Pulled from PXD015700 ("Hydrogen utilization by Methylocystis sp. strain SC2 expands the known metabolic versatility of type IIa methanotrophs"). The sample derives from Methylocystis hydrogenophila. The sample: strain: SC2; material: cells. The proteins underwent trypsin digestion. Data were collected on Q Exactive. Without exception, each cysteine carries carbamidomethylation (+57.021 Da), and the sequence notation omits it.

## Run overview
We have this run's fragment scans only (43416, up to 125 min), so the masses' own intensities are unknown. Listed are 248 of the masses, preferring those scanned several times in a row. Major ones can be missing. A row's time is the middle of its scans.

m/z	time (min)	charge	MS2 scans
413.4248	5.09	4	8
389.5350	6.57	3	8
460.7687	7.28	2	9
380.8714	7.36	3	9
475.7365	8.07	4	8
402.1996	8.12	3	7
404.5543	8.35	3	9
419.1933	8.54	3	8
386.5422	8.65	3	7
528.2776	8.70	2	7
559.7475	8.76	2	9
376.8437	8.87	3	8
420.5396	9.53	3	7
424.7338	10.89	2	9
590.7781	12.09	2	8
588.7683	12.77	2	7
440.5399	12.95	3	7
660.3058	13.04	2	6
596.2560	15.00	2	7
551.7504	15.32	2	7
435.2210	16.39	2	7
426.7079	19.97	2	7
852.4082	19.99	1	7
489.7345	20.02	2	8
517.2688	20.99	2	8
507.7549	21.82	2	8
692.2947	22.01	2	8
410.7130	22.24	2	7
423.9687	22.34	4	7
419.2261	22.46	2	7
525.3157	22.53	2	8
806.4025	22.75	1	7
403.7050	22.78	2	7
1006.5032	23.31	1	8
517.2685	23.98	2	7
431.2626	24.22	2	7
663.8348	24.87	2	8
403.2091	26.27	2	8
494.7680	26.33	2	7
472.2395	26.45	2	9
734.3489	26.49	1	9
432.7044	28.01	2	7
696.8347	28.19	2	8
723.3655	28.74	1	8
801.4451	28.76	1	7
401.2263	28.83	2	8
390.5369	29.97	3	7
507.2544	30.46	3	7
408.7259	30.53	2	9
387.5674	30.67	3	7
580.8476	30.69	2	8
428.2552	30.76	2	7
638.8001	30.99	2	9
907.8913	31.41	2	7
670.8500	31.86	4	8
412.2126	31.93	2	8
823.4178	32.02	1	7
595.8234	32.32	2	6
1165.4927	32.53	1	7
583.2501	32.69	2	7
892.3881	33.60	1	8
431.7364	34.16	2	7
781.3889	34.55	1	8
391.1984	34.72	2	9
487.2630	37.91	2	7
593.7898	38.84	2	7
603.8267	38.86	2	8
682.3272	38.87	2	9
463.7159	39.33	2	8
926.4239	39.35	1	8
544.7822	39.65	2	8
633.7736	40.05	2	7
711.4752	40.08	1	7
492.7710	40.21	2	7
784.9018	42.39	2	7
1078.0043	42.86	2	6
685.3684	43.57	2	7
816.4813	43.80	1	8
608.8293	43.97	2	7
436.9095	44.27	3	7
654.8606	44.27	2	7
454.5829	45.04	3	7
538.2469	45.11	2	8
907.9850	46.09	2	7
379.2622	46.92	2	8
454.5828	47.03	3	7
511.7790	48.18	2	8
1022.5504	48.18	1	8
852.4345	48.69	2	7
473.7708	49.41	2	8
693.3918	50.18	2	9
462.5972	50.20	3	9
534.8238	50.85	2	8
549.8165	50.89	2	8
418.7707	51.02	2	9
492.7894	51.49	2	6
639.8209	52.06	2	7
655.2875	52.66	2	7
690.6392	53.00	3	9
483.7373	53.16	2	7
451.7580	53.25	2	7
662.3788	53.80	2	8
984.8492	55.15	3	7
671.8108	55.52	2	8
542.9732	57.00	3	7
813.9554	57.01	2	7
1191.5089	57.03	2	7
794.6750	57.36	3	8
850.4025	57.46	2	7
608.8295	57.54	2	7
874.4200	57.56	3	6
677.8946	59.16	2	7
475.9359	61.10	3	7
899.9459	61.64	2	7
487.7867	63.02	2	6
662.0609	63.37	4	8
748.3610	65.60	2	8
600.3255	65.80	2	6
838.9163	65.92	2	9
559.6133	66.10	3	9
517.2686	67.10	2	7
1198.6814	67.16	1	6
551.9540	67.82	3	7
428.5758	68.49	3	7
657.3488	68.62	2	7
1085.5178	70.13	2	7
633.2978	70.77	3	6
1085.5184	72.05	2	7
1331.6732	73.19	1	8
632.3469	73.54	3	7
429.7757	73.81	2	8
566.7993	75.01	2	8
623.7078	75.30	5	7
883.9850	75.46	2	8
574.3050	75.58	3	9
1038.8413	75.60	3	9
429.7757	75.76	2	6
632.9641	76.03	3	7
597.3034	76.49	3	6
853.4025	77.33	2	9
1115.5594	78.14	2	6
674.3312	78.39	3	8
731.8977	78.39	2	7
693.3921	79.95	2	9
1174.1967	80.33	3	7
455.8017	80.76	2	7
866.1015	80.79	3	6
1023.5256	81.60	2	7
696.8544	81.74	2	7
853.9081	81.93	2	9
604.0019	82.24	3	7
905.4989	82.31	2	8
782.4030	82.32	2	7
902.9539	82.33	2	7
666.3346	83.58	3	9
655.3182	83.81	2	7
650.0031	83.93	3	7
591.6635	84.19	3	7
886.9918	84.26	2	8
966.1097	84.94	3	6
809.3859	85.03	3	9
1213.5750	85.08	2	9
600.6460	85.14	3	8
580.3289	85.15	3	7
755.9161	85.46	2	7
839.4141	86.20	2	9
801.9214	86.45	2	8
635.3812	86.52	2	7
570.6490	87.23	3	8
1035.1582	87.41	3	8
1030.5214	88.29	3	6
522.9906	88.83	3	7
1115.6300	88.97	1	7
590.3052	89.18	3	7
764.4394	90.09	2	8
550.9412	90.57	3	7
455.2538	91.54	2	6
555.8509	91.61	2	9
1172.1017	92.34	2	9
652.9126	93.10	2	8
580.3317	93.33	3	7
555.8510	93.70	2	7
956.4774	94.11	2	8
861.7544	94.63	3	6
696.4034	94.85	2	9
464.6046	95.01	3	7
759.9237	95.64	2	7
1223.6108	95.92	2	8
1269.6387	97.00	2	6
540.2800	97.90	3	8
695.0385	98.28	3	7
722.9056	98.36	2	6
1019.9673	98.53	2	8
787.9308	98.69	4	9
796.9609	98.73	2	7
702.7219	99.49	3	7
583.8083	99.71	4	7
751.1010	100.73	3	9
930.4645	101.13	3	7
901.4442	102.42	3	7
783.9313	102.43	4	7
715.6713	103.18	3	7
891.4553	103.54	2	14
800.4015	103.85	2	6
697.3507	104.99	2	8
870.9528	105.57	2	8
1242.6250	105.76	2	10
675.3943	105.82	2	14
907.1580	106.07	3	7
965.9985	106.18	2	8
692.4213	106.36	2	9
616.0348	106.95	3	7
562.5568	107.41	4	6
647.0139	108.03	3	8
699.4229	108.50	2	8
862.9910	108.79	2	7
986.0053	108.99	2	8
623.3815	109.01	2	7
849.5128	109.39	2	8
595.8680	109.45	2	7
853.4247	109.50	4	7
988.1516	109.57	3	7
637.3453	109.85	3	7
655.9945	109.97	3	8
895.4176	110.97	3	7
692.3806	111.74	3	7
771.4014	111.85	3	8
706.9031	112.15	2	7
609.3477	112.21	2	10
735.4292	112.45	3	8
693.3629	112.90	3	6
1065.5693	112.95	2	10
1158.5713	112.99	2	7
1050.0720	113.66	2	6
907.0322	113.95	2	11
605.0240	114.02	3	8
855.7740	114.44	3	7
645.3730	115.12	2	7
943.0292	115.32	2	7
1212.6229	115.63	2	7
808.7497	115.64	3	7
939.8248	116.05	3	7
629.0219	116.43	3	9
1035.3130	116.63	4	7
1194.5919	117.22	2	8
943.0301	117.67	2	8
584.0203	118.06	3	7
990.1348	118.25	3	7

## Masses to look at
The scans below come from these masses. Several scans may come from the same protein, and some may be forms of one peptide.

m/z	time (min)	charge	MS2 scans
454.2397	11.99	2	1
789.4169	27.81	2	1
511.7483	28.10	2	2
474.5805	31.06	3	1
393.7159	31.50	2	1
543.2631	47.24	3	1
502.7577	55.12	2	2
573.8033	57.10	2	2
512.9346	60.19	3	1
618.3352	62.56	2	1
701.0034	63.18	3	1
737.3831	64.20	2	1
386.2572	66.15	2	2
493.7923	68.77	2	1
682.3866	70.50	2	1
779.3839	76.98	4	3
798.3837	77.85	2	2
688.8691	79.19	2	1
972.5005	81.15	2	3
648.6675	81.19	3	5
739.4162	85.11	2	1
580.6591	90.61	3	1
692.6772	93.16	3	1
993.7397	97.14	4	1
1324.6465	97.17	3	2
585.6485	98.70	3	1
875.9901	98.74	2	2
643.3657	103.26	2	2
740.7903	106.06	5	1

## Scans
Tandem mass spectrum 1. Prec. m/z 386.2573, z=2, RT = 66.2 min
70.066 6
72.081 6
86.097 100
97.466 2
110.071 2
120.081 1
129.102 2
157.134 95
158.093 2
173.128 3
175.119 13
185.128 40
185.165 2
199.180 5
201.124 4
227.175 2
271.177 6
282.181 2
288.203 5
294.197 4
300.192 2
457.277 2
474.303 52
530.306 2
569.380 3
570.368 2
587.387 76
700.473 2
Ion assignments:
- y(1), 175.119
- y(2), 288.203
- y(4), 474.303
- y(5), 587.387
- y(5)²⁺, 294.197
- y(6), 700.473
- b(2), 185.128
- y(1)-NH3, 158.093
- y(2)-NH3, 271.177
- y(4)-NH3, 457.277
- y(5)-H2O, 569.380
- a(2), 157.134
- internal LS-CO, 173.128
- internal LL-CO, 199.180
- internal LS, 201.124
- internal LL, 227.175
- internal LSV-H2O, 282.181
- internal LSV, 300.192
- imm(V), 72.081
- imm(L/I), 86.097
Sequence: ALLSVLR 99%

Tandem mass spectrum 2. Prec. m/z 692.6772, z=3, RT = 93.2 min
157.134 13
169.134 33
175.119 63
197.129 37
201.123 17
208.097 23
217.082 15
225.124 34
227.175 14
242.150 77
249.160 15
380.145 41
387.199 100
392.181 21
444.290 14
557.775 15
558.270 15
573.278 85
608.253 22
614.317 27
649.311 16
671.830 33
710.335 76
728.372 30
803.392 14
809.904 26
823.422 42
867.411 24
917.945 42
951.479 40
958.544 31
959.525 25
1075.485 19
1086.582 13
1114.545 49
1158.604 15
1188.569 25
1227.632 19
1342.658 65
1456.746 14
Ion assignments:
- y(1), 175.119
- y(3), 387.199
- y(4), 573.278
- y(5), 710.335
- y(6), 823.422
- y(7), 951.479
- y(8), 1114.545
- y(8)²⁺, 557.775
- y(9), 1227.632
- y(9)²⁺, 614.317
- y(10), 1342.658
- y(10)²⁺, 671.830
- y(11)²⁺, 728.372
- y(12)²⁺, 809.904
- y(13)²⁺, 867.411
- y(14)²⁺, 917.945
- b(2), 242.150
- b(2)-NH3, 225.124
- internal TD, 217.082
- internal TDY, 380.145
- internal DYI, 392.181
Sequence: LQTDYIDLYQLHWPDR 99%

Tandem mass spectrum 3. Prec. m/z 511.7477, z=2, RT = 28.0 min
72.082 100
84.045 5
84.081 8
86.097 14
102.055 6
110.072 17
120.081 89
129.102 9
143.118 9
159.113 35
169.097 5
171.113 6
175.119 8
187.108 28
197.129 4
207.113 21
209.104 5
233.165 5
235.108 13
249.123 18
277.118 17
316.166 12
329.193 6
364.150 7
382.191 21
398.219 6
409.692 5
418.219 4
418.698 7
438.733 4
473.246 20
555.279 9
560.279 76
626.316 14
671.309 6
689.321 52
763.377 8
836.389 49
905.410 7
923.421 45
Ion assignments:
- y(1), 175.119
- y(3), 329.193
- y(5), 473.246
- y(6), 560.279
- y(7), 689.321
- y(8), 836.389
- y(8)²⁺, 418.698
- y(9), 923.421
- b(2), 187.108
- y(7)-H2O, 671.309
- y(8)-H2O²⁺, 409.692
- y(9)-H2O, 905.410
- b(2)-H2O, 169.097
- b(3)-H2O, 316.166
- a(2), 159.113
- internal SF-CO, 207.113
- internal SF, 235.108
- internal FE-CO, 249.123
- internal FE, 277.118
- internal SFE, 364.150
- imm(V), 72.082
- imm(E-H2O), 84.045
- imm(E), 102.055
- imm(F), 120.081
Sequence: VSFESGSGPR 99%

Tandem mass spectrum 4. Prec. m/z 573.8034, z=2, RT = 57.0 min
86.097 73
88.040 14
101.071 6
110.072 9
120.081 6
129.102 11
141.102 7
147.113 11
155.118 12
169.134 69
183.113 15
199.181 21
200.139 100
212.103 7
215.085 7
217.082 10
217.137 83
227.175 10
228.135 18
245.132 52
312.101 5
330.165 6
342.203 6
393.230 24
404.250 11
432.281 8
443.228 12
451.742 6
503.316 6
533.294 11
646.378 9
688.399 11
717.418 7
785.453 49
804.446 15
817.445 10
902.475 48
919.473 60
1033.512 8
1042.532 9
Ion assignments:
- y(1), 147.113
- y(4), 404.250
- y(5), 533.294
- y(6), 646.378
- y(7), 717.418
- y(8), 804.446
- y(9), 919.473
- b(2), 228.135
- y(1)-H2O, 129.102
- a(2), 200.139
- imm(L/I), 86.097
- imm(D), 88.040
Sequence: NIDSAIEGSLK 99%

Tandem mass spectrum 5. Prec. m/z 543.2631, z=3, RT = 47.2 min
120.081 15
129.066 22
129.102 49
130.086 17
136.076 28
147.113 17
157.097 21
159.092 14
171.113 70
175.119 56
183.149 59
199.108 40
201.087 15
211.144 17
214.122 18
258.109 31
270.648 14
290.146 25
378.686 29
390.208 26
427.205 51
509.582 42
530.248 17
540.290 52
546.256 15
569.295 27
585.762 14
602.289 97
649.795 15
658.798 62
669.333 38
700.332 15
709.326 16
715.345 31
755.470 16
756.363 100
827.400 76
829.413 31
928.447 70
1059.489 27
Ion assignments:
- y(1), 175.119
- y(2), 290.146
- y(6), 756.363
- y(6)²⁺, 378.686
- y(7), 827.400
- y(8), 928.447
- y(9), 1059.489
- y(9)²⁺, 530.248
- y(12)²⁺, 658.798
- y(13)²⁺, 715.345
- y(14)³⁺, 509.582
- b(2), 199.108
- b(6), 569.295
- b(7), 700.332
- y(10)-H2O²⁺, 585.762
- y(12)-H2O²⁺, 649.795
- a(2), 171.113
- internal GA, 129.066
- internal PI-CO, 183.149
- internal AE, 201.087
- internal PI, 211.144
- internal GAE, 258.109
Sequence: TPIGAEMTAGE(me)LH(ox)DR 90%

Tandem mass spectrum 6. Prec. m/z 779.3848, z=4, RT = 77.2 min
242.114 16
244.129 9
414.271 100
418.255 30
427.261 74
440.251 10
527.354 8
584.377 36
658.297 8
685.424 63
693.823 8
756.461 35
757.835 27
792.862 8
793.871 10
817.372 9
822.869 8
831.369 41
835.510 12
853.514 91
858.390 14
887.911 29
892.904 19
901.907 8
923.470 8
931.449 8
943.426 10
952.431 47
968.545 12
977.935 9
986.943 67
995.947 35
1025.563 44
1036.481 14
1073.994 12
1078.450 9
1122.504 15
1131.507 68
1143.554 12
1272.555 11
Ion assignments: no ion series assigned
Sequence: no reliable match

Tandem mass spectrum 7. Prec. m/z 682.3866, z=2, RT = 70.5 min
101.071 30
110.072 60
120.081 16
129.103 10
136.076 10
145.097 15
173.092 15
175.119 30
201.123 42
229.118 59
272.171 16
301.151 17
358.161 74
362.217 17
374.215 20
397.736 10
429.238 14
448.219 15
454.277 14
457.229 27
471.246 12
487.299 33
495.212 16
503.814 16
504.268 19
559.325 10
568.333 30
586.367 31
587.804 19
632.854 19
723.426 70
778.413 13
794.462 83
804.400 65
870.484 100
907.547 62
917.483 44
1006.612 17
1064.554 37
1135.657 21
Ion assignments:
- y(1), 175.119
- y(4), 374.215
- y(5), 487.299
- y(6), 586.367
- y(7), 723.426
- y(7)²⁺, 362.217
- y(8), 794.462
- y(8)²⁺, 397.736
- y(9), 907.547
- y(9)²⁺, 454.277
- y(10), 1006.612
- y(10)²⁺, 503.814
- y(11), 1135.657
- y(11)²⁺, 568.333
- y(12)²⁺, 632.854
- b(2), 229.118
- b(3), 358.161
- b(4), 457.229
- b(7), 778.413
- y(11)-H2O²⁺, 559.325
- a(2), 201.123
- internal EEVL, 471.246
- imm(H), 110.072
Sequence: VEEVLAHVLGAAR 99%
Likely interfering peptide: TAQFIGEQFAPR, 2+, precursor 682.85. Ions: b(2) 173.092, y(2) 272.171, b(3) 301.151, b(4) 448.219, y(7) 804.400, y(8) 917.483, y(9) 1064.554

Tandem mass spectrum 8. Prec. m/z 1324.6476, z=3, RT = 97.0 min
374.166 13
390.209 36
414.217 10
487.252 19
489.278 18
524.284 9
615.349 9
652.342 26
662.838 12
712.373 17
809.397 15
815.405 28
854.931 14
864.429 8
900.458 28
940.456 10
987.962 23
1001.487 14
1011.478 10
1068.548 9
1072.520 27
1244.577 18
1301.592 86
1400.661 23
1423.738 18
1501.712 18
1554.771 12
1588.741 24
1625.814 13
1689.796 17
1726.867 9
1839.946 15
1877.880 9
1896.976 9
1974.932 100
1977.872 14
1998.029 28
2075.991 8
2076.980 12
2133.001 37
Ion assignments:
- y(3), 390.209
- y(4), 489.278
- y(5), 652.342
- y(6), 815.405
- y(7), 1001.487
- y(8), 1072.520
- y(10), 1244.577
- y(11), 1301.592
- y(12), 1400.661
- y(13), 1501.712
- y(14), 1588.741
- y(15), 1689.796
- y(17), 1877.880
- y(18), 1974.932
- y(18)²⁺, 987.962
- y(19), 2075.991
- y(20), 2133.001
- b(4), 374.166
- b(5), 487.252
- b(6), 615.349
- b(9), 900.458
- b(17), 1726.867
- b(18), 1839.946
- b(19), 1896.976
- b(20), 1998.029
- b(17)-H2O²⁺, 854.931
- internal KPGM, 414.217
- y(19) iso1, 2076.980
Sequence: STGQIKPGMAAQQVM(ox)T(-h2o)VLGTPSTTSTVGGDAWYYVSQR 60%; or STGQIKP(ox)GMAAQQVMT(-h2o)VLGTPSTTSTVGGDAWYYVSQR 15%
The site of the modification is ambiguous.

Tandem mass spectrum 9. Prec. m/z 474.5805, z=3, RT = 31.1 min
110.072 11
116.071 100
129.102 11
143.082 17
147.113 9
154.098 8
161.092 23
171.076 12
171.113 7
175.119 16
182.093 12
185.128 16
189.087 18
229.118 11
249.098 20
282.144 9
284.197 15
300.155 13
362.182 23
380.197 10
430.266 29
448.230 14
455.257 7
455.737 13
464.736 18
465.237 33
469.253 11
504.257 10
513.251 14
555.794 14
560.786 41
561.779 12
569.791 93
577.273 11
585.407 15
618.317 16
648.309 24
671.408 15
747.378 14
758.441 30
Ion assignments:
- y(1), 116.071
- b(2), 229.118
- b(3), 300.155
- b(8)²⁺, 469.253
- b(10)²⁺, 569.791
- b(11)²⁺, 618.317
- b(3)-H2O, 282.144
- b(10)-H2O²⁺, 560.786
- imm(H), 110.072
Sequence: IDAIHHLHSNPAP 99%

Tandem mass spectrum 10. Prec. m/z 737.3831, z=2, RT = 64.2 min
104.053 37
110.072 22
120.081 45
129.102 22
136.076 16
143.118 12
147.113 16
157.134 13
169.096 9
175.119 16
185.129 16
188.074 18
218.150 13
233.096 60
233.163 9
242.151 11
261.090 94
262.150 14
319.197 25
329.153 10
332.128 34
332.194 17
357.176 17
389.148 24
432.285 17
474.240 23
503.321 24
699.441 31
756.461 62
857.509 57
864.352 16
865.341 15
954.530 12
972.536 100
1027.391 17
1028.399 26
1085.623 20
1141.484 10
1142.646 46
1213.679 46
Ion assignments:
- y(1), 147.113
- y(2), 218.150
- y(3), 319.197
- y(4), 432.285
- y(5), 503.321
- y(7), 699.441
- y(8), 756.461
- y(9), 857.509
- y(10), 972.536
- y(11), 1085.623
- y(12), 1142.646
- y(13), 1213.679
- b(2), 261.090
- b(3), 332.128
- b(4), 389.148
- y(1)-H2O, 129.102
- y(10)-H2O, 954.530
- a(2), 233.096
- internal AL-CO, 157.134
- internal AL, 185.129
- internal AGL, 242.151
- internal AGLD, 357.176
- imm(M), 104.053
Sequence: MEAGLDTGPVALTAK 99%

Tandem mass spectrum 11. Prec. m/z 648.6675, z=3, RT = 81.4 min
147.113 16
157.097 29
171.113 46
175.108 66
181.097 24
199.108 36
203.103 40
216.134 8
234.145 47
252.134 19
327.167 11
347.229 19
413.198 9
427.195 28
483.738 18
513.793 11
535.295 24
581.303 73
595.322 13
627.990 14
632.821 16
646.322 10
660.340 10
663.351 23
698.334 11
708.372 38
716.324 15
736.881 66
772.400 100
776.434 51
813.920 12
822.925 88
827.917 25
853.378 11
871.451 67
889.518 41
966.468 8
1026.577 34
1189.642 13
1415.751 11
Ion assignments: no ion series assigned
Sequence: no confident match

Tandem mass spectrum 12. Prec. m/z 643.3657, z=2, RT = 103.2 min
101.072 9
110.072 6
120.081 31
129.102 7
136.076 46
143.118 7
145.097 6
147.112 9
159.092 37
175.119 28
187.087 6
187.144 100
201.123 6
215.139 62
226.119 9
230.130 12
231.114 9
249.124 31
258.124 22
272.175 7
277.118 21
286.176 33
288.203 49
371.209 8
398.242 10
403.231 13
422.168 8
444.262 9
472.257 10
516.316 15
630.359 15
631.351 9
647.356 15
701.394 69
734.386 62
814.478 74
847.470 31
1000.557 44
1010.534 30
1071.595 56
Ion assignments:
- y(1), 175.119
- y(2), 288.203
- y(3), 403.231
- y(4), 516.316
- y(5), 630.359
- y(6), 701.394
- y(7), 814.478
- y(8), 1000.557
- y(9), 1071.595
- b(2), 215.139
- b(3), 286.176
- b(4), 472.257
- a(2), 187.144
- a(4), 444.262
- internal AW-CO, 230.130
- internal AW, 258.124
- internal LAW, 371.209
- imm(W), 159.092
Sequence: TLAWLANLDLR 99%
Likely interfering peptide: EFYLSMLIDR, 2+, precursor 643.83. Ions: b(2) 277.118, y(5) 647.356, y(6) 734.386, y(7) 847.470, y(8) 1010.534

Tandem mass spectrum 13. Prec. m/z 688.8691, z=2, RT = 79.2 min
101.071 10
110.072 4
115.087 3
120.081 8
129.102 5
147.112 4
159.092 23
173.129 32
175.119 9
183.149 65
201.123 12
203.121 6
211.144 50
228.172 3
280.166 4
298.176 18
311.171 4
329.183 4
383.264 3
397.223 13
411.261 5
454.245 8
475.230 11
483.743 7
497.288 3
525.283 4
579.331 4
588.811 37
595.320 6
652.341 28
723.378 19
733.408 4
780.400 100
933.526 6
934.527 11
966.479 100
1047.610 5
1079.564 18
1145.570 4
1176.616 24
Ion assignments:
- y(1), 175.119
- y(5), 595.320
- y(6), 652.341
- y(7), 723.378
- y(8), 780.400
- y(9), 966.479
- y(9)²⁺, 483.743
- y(10), 1079.564
- y(11), 1176.616
- y(11)²⁺, 588.811
- b(2), 201.123
- b(3), 298.176
- b(4), 411.261
- y(9)-NH3²⁺, 475.230
- b(3)-H2O, 280.166
- b(5)-H2O, 579.331
- a(2), 173.129
- a(4), 383.264
- internal LP-CO, 183.149
- internal LP, 211.144
- internal PLW, 397.223
- internal PLWG, 454.245
- internal PLWGA, 525.283
- imm(W), 159.092
Sequence: SLPLWGAGGTVYR 99%

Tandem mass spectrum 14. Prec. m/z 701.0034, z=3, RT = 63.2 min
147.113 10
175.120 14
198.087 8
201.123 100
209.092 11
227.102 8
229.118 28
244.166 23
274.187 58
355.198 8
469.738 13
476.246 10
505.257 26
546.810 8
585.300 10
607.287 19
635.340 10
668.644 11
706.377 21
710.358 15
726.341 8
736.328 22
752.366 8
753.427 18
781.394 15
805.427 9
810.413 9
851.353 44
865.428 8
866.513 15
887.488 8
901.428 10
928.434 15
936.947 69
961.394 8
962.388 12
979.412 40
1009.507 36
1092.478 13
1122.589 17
Ion assignments:
- y(1), 175.120
- y(2), 274.187
- y(4), 476.246
- y(5), 607.287
- y(6), 736.328
- y(7), 851.353
- y(8), 979.412
- y(15)²⁺, 901.428
- y(16)²⁺, 936.947
- b(2), 229.118
- b(5), 585.300
- b(7), 810.413
- b(8)²⁺, 469.738
- b(9), 1009.507
- b(9)²⁺, 505.257
- b(10), 1122.589
- y(8)-NH3, 962.388
- y(16)-NH3²⁺, 928.434
- a(2), 201.123
Sequence: DIAERPQQALQDEMSDVR 99%

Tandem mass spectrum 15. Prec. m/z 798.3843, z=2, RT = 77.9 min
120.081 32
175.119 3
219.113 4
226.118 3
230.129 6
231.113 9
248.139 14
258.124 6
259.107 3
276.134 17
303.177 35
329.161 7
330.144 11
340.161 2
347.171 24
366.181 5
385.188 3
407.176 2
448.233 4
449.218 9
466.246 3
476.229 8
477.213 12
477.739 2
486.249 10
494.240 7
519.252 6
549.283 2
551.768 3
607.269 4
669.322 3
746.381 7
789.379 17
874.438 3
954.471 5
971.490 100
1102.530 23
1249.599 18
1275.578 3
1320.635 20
Ion assignments:
- y(1), 175.119
- y(2), 303.177
- y(4), 519.252
- y(6), 746.381
- y(7), 874.438
- y(8), 971.490
- y(8)²⁺, 486.249
- y(9), 1102.530
- y(9)²⁺, 551.768
- y(10), 1249.599
- y(11), 1320.635
- b(2), 276.134
- b(3), 347.171
- b(4), 494.240
- y(8)-NH3, 954.471
- y(8)-NH3²⁺, 477.739
- b(2)-H2O, 258.124
- b(2)-NH3, 259.107
- b(3)-H2O, 329.161
- b(3)-NH3, 330.144
- b(4)-H2O, 476.229
- b(4)-NH3, 477.213
- b(5)-H2O, 607.269
- b(11)-H2O, 1275.578
- a(2), 248.139
- a(4), 466.246
- precursor-H2O²⁺, 789.379
- internal FA, 219.113
- internal PQ, 226.118
- internal PQN, 340.161
- internal FAF, 366.181
- internal PQNITD, 669.322
- imm(F), 120.081
Sequence: QFAFMPQNITDQR 99%

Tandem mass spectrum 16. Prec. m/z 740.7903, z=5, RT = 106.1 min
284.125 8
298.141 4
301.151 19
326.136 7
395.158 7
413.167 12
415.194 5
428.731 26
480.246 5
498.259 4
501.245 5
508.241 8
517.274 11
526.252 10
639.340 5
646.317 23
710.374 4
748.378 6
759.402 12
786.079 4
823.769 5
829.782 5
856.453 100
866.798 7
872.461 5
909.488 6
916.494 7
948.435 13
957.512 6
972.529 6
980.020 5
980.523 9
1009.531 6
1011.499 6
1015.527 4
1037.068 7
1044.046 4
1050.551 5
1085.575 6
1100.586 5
Ion assignments:
- y(4), 517.274
- y(5), 646.317
- y(6), 759.402
- y(7), 856.453
- y(7)²⁺, 428.731
- y(8), 957.512
- b(23)³⁺, 829.782
- b(24)³⁺, 872.461
- b(3)-H2O, 326.136
- b(4)-H2O, 413.167
- b(5)-H2O, 526.252
- b(6)-H2O, 639.340
- b(7)-H2O, 710.374
Sequence: EVDSILAAFEGRPHIFNLGHGILQQTPIENVER 60%

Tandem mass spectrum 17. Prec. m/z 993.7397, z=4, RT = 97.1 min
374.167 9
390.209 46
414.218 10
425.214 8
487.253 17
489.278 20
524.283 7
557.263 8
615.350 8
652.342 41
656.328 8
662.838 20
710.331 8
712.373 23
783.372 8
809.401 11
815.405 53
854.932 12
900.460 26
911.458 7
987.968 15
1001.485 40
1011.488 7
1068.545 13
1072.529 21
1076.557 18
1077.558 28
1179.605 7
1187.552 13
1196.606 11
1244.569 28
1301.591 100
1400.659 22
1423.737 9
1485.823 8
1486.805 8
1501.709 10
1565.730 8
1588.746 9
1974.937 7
Ion assignments:
- y(3), 390.209
- y(4), 489.278
- y(5), 652.342
- y(6), 815.405
- y(7), 1001.485
- y(8), 1072.529
- y(9), 1187.552
- y(10), 1244.569
- y(11), 1301.591
- y(12), 1400.659
- y(13), 1501.709
- y(14), 1588.746
- y(18), 1974.937
- y(18)²⁺, 987.968
- b(4), 374.167
- b(5), 487.253
- b(6), 615.350
- b(9), 900.460
- internal KPGM, 414.218
Sequence: STGQIKPGMAAQQVM(ox)TVLGT(-h2o)PSTTSTVGGDAWYYVSQR 15%; or STGQIKPGMAAQQVM(ox)T(-h2o)VLGTPSTTSTVGGDAWYYVSQR 15%
The site of the modification is ambiguous.

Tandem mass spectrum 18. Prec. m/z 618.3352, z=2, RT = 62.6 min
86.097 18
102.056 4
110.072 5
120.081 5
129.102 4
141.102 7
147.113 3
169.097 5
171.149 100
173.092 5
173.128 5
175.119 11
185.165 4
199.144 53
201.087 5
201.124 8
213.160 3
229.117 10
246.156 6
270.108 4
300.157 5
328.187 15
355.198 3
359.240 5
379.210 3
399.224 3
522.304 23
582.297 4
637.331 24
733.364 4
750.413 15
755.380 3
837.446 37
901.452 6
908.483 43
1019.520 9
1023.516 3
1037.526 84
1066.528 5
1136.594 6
Ion assignments:
- y(1), 175.119
- y(2), 246.156
- y(3), 359.240
- y(4), 522.304
- y(5), 637.331
- y(6), 750.413
- y(7), 837.446
- y(8), 908.483
- y(9), 1037.526
- y(10), 1136.594
- b(2), 199.144
- b(3), 328.187
- b(4), 399.224
- y(9)-H2O, 1019.520
- a(2), 171.149
- internal EA-CO, 173.092
- internal SI-CO, 173.128
- internal EA, 201.087
- internal SI, 201.124
- internal VE, 229.117
- internal VEA, 300.157
- imm(L/I), 86.097
- imm(E), 102.056
Sequence: VVEASIDYLAR 99%

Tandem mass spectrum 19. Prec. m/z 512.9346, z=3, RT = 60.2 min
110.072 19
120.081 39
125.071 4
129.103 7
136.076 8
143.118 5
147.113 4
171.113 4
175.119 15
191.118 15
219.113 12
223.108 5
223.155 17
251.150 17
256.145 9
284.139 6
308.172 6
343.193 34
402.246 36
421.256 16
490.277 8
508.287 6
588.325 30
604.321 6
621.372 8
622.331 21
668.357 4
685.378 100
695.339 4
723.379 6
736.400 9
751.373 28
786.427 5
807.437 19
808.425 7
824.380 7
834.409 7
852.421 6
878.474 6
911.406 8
Ion assignments:
- y(1), 175.119
- y(4), 402.246
- y(5), 588.325
- y(6), 685.378
- y(6)²⁺, 343.193
- y(7), 786.427
- b(2), 251.150
- b(3), 308.172
- b(4), 421.256
- b(5), 508.287
- b(6), 622.331
- b(7), 751.373
- b(8), 852.421
- y(6)-NH3, 668.357
- b(5)-H2O, 490.277
- b(6)-H2O, 604.321
- b(8)-H2O, 834.409
- a(2), 223.155
- a(7), 723.379
- internal IG-CO, 143.118
- internal IG, 171.113
- internal PW-CO, 256.145
- internal PW, 284.139
- imm(H), 110.072
Sequence: HIGLSNETPWGVAR 99%

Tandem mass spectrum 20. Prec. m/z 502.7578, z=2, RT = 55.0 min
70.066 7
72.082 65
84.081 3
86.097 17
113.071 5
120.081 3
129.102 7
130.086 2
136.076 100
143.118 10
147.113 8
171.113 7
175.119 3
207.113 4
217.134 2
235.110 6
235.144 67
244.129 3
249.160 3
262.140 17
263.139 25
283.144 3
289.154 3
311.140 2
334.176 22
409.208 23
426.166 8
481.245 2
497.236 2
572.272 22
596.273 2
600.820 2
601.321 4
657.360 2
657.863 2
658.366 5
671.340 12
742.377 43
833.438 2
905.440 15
Ion assignments:
- y(1), 147.113
- y(2), 262.140
- y(3), 409.208
- y(4), 572.272
- y(5), 671.340
- y(6), 742.377
- y(7), 905.440
- b(2), 263.139
- b(3), 334.176
- y(1)-H2O, 129.102
- y(1)-NH3, 130.086
- y(2)-H2O, 244.129
- a(2), 235.144
- internal AV-CO, 143.118
- internal AV, 171.113
- internal YA-CO, 207.113
- internal YA, 235.110
- internal YF-CO, 283.144
- internal YF, 311.140
- internal YFD, 426.166
- internal AVYF, 481.245
- internal YAVY, 497.236
- imm(V), 72.082
- imm(K-NH3), 84.081
- imm(F), 120.081
- imm(Y), 136.076
Sequence: VYAVYFDK 99%

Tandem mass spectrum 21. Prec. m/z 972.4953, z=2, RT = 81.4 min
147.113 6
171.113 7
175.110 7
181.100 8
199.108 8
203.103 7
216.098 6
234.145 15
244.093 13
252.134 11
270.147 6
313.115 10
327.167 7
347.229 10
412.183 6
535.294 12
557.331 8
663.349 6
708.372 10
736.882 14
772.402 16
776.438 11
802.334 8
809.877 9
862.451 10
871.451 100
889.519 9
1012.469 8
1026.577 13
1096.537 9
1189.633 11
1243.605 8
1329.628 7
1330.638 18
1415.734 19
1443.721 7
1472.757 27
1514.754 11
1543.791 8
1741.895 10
Ion assignments: no ion series assigned
Sequence: unidentified

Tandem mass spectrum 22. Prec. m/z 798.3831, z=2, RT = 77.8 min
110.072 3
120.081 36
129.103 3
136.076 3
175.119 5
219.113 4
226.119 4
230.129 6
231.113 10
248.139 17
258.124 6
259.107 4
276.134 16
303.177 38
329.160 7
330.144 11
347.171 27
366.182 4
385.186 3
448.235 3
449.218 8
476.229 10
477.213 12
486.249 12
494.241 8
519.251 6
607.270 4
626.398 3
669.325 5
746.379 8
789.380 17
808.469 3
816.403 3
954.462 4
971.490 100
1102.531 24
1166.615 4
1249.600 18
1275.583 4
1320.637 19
Same precursor as scan 15 and at about the same time. Shared peaks include that scan's y(2), y(4), y(6), y(8), y(8)²⁺, y(9), y(10) and y(11).
Ion assignments:
- y(1), 175.119
- y(2), 303.177
- y(4), 519.251
- y(6), 746.379
- y(8), 971.490
- y(8)²⁺, 486.249
- y(9), 1102.531
- y(10), 1249.600
- y(11), 1320.637
- b(2), 276.134
- b(3), 347.171
- b(4), 494.241
- y(8)-NH3, 954.462
- b(2)-H2O, 258.124
- b(2)-NH3, 259.107
- b(3)-H2O, 329.160
- b(3)-NH3, 330.144
- b(4)-H2O, 476.229
- b(4)-NH3, 477.213
- b(5)-H2O, 607.270
- b(11)-H2O, 1275.583
- a(2), 248.139
- precursor-H2O²⁺, 789.380
- internal FA, 219.113
- internal PQ, 226.119
- internal FAF, 366.182
- internal PQNITD, 669.325
- imm(F), 120.081
Sequence: QFAFMPQNITDQR 99%

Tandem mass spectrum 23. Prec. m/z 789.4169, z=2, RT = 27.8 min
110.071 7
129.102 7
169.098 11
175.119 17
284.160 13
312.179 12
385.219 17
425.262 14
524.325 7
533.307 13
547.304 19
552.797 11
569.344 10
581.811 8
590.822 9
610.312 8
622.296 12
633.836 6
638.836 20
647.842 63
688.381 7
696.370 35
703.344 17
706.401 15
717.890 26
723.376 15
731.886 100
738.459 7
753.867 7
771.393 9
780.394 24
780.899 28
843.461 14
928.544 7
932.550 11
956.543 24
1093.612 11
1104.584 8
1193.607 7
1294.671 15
Relative to scan 9, this peptide measures about 156.10 Da heavier. Shifted by that mass, divided by the ion's charge: that scan's b(2) to 385.219 (b(3) here), b(8)²⁺ to 547.304 (b(9)²⁺ here), b(10)²⁺ to 647.842 (b(11)²⁺ here), b(11)²⁺ to 696.370 (b(12)²⁺ here).
Ion assignments:
- y(3), 284.160
- y(6), 622.296
- y(11), 1193.607
- b(3), 385.219
- b(5), 569.344
- b(6), 706.401
- b(7), 843.461
- b(8), 956.543
- b(9), 1093.612
- b(9)²⁺, 547.304
- b(10)²⁺, 590.822
- b(11), 1294.671
- b(11)²⁺, 647.842
- b(12)²⁺, 696.370
- b(13)²⁺, 731.886
- y(2)-H2O, 169.098
- y(10)-H2O, 1104.584
- y(10)-H2O²⁺, 552.797
- b(6)-H2O, 688.381
- b(10)-H2O²⁺, 581.811
- b(11)-H2O²⁺, 638.836
- b(13)-NH3²⁺, 723.376
- a(8), 928.544
- precursor-NH3²⁺, 780.899
- imm(H), 110.071
Sequence: RIDAIHHLHSNPAP 99%

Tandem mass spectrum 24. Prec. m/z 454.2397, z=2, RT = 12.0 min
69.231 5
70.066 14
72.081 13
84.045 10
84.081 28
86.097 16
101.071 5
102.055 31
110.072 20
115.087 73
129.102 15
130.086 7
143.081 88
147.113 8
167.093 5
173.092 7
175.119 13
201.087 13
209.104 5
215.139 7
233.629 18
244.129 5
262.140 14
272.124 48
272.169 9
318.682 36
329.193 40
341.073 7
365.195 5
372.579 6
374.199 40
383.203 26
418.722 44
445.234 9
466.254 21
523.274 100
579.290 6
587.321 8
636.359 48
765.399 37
Ion assignments:
- y(1), 175.119
- y(2), 272.169
- y(3), 329.193
- y(4), 466.254
- y(4)²⁺, 233.629
- y(5), 523.274
- y(5)²⁺, 262.140
- y(6), 636.359
- y(6)²⁺, 318.682
- y(7), 765.399
- y(7)²⁺, 383.203
- y(8)²⁺, 418.722
- b(2), 143.081
- b(3), 272.124
- b(6), 579.290
- y(7)-H2O²⁺, 374.199
- a(2), 115.087
- a(3), 244.129
- precursor-H2O²⁺, 445.234
- internal AE-CO, 173.092
- internal AE, 201.087
- internal LGHG, 365.195
- imm(P), 70.066
- imm(E-H2O), 84.045
- imm(L/I), 86.097
- imm(E), 102.055
- imm(H), 110.072
Sequence: AAELGHGPR 99%

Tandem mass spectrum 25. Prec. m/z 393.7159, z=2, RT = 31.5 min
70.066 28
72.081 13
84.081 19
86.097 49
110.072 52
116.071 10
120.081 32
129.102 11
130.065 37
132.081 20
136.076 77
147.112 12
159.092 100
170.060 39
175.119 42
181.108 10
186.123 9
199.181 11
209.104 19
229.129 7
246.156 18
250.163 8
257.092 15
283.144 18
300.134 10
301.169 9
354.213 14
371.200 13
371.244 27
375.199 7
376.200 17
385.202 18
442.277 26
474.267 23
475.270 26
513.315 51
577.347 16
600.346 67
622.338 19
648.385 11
Ion assignments:
- y(1), 175.119
- y(3), 371.244
- y(4), 442.277
- y(5), 513.315
- y(6), 600.346
- y(3)-NH3, 354.213
- precursor-NH3²⁺, 385.202
- imm(P), 70.066
- imm(V), 72.081
- imm(W), 159.092
Sequence: WSAAPVR 99%

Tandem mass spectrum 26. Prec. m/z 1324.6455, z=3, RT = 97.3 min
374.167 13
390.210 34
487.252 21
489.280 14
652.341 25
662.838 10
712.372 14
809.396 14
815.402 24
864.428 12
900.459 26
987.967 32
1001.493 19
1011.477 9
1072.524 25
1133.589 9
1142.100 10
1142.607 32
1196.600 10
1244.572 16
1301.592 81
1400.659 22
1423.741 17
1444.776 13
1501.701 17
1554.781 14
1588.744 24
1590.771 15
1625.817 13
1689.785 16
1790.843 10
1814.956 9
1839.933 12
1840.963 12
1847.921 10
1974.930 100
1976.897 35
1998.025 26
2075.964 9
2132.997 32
Ion assignments:
- y(3), 390.210
- y(4), 489.280
- y(5), 652.341
- y(6), 815.402
- y(7), 1001.493
- y(8), 1072.524
- y(10), 1244.572
- y(11), 1301.592
- y(12), 1400.659
- y(13), 1501.701
- y(14), 1588.744
- y(15), 1689.785
- y(16), 1790.843
- y(18), 1974.930
- y(18)²⁺, 987.967
- y(19), 2075.964
- y(20), 2132.997
- b(4), 374.167
- b(5), 487.252
- b(9), 900.459
- b(18), 1839.933
- b(20), 1998.025
Sequence: STGQIKPGMAAQQVM(ox)T(-h2o)VLGTPSTTSTVGGDAWYYVSQR 55%; or STGQIKP(ox)GMAAQQVMT(-h2o)VLGTPSTTSTVGGDAWYYVSQR 15%
The site of the modification is ambiguous.

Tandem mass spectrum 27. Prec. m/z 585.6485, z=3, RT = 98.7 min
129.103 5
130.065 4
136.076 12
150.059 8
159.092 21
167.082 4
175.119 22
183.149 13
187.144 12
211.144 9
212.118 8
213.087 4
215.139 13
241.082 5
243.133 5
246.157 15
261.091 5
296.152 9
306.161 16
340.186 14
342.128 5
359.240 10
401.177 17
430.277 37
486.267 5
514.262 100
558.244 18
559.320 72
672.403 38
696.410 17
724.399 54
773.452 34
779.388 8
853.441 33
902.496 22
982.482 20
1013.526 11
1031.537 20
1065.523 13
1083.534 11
Ion assignments:
- y(1), 175.119
- y(2), 246.157
- y(3), 359.240
- y(4), 430.277
- y(5), 559.320
- y(6), 672.403
- y(7), 773.452
- y(8), 902.496
- y(9), 1031.537
- b(3), 401.177
- b(4), 514.262
- b(5)²⁺, 306.161
- b(6), 724.399
- b(7), 853.441
- b(8), 982.482
- b(9), 1083.534
- y(9)-H2O, 1013.526
- b(9)-H2O, 1065.523
- a(4), 486.267
- internal IP-CO, 183.149
- internal TL-CO, 187.144
- internal IP, 211.144
- internal TL, 215.139
- internal EI, 243.133
- internal EIP, 340.186
Sequence: RDEIPIEETLEALAR 99%

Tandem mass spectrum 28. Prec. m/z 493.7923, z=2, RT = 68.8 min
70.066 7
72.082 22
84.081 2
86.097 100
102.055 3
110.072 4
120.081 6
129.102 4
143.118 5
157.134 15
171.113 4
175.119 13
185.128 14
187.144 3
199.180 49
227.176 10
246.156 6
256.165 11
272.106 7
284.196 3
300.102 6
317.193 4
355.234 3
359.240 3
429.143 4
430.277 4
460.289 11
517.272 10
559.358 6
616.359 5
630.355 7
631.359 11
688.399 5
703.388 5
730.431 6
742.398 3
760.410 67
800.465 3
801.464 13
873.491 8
Ion assignments:
- y(1), 175.119
- y(2), 246.156
- y(3), 317.193
- y(4), 430.277
- y(5), 616.359
- y(6), 703.388
- y(7), 760.410
- y(8), 873.491
- b(2), 227.176
- b(3), 284.196
- y(7)-H2O, 742.398
- a(2), 199.180
- internal IG-CO, 143.118
- internal LA-CO, 157.134
- internal IG, 171.113
- internal LA, 185.128
- internal LAA, 256.165
- imm(L/I), 86.097
Sequence: IIGSWLAAR 99%

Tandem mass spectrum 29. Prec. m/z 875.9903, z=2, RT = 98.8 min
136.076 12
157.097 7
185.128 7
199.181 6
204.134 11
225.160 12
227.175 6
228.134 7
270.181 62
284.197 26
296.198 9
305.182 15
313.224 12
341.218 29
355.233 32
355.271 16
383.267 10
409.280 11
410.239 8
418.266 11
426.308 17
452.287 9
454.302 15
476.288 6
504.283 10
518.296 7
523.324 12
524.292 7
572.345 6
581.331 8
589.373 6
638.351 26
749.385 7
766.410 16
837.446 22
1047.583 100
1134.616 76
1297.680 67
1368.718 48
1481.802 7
Ion assignments:
- y(2), 204.134
- y(3), 305.182
- y(4), 418.266
- y(5), 581.331
- y(6), 638.351
- y(7), 766.410
- y(8), 837.446
- y(10), 1047.583
- y(10)²⁺, 524.292
- y(11), 1134.616
- y(12), 1297.680
- y(13), 1368.718
- y(14), 1481.802
- b(2), 157.097
- b(3), 270.181
- b(4), 383.267
- b(5), 454.302
- y(7)-NH3, 749.385
- a(4), 355.271
- a(5), 426.308
- internal LA, 185.128
- internal LL-CO, 199.181
- internal LL, 227.175
- internal GLL, 284.197
- internal GLLA, 355.233
- internal PLAQ, 410.239
- imm(Y), 136.076
Sequence: VGLLAYSPLAQGYLTGK 99%

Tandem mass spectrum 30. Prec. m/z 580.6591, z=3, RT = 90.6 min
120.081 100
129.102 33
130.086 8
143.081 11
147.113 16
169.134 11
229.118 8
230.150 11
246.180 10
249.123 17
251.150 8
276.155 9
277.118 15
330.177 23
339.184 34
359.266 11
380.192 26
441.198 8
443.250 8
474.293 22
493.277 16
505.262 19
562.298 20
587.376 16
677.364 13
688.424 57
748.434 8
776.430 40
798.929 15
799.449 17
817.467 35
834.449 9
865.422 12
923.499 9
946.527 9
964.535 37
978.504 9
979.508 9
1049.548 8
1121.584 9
Ion assignments:
- y(1), 147.113
- y(2), 246.180
- y(3), 359.266
- y(4), 474.293
- y(5), 587.376
- y(6), 688.424
- y(7), 817.467
- y(8), 964.535
- b(3), 380.192
- b(4), 493.277
- b(6), 677.364
- b(6)²⁺, 339.184
- b(7), 776.430
- b(8), 923.499
- y(1)-H2O, 129.102
- y(1)-NH3, 130.086
- y(7)-H2O, 799.449
- y(8)-H2O, 946.527
- b(5)-H2O, 562.298
- b(6)-H2O²⁺, 330.177
- a(7), 748.434
- internal ID, 229.118
- internal FE-CO, 249.123
- internal HL, 251.150
- internal FE, 277.118
- internal TIDL, 443.250
- imm(F), 120.081
Sequence: IEHLSPVFETIDLVK 99%

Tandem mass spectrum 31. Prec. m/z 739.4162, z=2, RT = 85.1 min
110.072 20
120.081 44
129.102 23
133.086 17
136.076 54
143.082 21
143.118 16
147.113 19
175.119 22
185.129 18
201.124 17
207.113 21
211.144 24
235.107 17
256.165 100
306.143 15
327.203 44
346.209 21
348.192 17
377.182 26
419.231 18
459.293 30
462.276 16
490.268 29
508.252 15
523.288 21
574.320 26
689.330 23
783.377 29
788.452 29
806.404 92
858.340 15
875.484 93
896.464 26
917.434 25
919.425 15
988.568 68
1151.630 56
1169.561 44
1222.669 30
Ion assignments:
- y(1), 147.113
- y(3), 346.209
- y(4), 459.293
- y(5), 574.320
- y(7), 788.452
- y(8), 875.484
- y(9), 988.568
- y(10), 1151.630
- y(11), 1222.669
- b(2), 143.082
- b(3), 256.165
- b(4), 327.203
- b(5), 490.268
- y(1)-H2O, 129.102
- y(2)-NH3, 201.124
- internal AL, 185.129
- internal AY-CO, 207.113
- internal AY, 235.107
- internal LAY, 348.192
- internal ALAY, 419.231
- imm(Y), 136.076
Sequence: AALAYLSTIDLQAK 99%

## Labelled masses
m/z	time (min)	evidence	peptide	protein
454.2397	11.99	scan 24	AAELGHGPR	a variant or close relative of Aldo/keto reductase (A0ABX6EJX9)
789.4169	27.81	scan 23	RIDAIHHLHSNPAP	Aldo/keto reductase (A0ABX6EJX9)
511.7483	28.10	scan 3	VSFESGSGPR	hemE
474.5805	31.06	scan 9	IDAIHHLHSNPAP	Aldo/keto reductase (A0ABX6EJX9)
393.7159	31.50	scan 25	WSAAPVR	hemE
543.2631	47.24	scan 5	TPIGAEMTAGE(me)LH(ox)DR	fmt
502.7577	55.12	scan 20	VYAVYFDK	Outer membrane protein assembly factor BamE (A0A3G8M4U1)
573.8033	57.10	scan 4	NIDSAIEGSLK	Aldo/keto reductase (A0ABX6EJX9)
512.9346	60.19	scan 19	HIGLSNETPWGVAR	Aldo/keto reductase (A0ABX6EJX9)
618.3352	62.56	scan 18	VVEASIDYLAR	hemE
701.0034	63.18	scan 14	DIAERPQQALQDEMSDVR	chorismate mutase (A0ABX6ELV2)
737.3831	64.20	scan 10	MEAGLDTGPVALTAK	fmt
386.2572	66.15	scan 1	ALLSVLR	hemE
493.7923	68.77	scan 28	IIGSWLAAR	Aldo/keto reductase (A0ABX6EJX9)
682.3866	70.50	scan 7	VEEVLAHVLGAAR	chorismate mutase (A0ABX6ELV2)
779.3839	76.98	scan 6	unknown	-
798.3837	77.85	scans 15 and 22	QFAFMPQNITDQR	Outer membrane protein assembly factor BamE (A0A3G8M4U1)
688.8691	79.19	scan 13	SLPLWGAGGTVYR	Aldo/keto reductase (A0ABX6EJX9)
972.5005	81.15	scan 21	unknown	-
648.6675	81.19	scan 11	unknown	-
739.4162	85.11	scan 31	AALAYLSTIDLQAK	Uncharacterized protein (A0ABX6EG40)
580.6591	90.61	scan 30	IEHLSPVFETIDLVK	hemE
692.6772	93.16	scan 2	LQTDYIDLYQLHWPDR	Aldo/keto reductase (A0ABX6EJX9)
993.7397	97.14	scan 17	STGQIKPGMAAQQVM(ox)TVLGT(-h2o)PSTTSTVGGDAWYYVSQR (only a guess)	Outer membrane protein assembly factor BamE (A0A3G8M4U1), if the peptide is right
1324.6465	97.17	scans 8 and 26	STGQIKPGMAAQQVM(ox)T(-h2o)VLGTPSTTSTVGGDAWYYVSQR (uncertain)	Outer membrane protein assembly factor BamE (A0A3G8M4U1), if the peptide is right
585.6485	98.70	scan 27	RDEIPIEETLEALAR	Aldo/keto reductase (A0ABX6EJX9)
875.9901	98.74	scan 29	VGLLAYSPLAQGYLTGK	Aldo/keto reductase (A0ABX6EJX9)
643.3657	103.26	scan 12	TLAWLANLDLR	Uncharacterized protein (A0ABX6EG40)
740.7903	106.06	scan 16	EVDSILAAFEGRPHIFNLGHGILQQTPIENVER (uncertain)	hemE, if the peptide is right

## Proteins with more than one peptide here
- Scans 1, 3, 18, 25 and 30: 5 peptides of Uroporphyrinogen decarboxylase (hemE, A0A3G8M798, Methylocystis rosea). These scans cover residues 6-12, 87-96, 114-128, 181-191 and 218-224 of its 343 residues. Scan 16 may belong here too.
- Scans 2, 4, 9, 13, 19, 23, 24, 27, 28 and 29: 10 peptides of Aldo/keto reductase (F7D13_14180, A0ABX6EJX9, Methylocystis rosea) or of its close relatives.
- Scans 5 and 10: 2 peptides of Methionyl-tRNA formyltransferase (fmt, A0ABX6ELD3, Methylocystis rosea). These scans cover residues 138-167 of its 308 residues.
- Scans 7 and 14: 2 peptides of chorismate mutase (F7D13_15440, A0ABX6ELV2, Methylocystis rosea). These scans cover residues 9-26 and 67-79 of its 126 residues.
- Scans 12 and 31: 2 peptides of Uncharacterized protein (F7D13_06185, A0ABX6EG40, Methylocystis rosea). These scans cover residues 121-134 and 147-157 of its 213 residues.
- Scans 15, 20 and 22: 2 peptides of Outer membrane protein assembly factor BamE (EHO51_04485, A0A3G8M4U1, Methylocystis rosea). These scans cover residues 129-149 of its 195 residues. Scans 8, 17 and 26 may belong here too.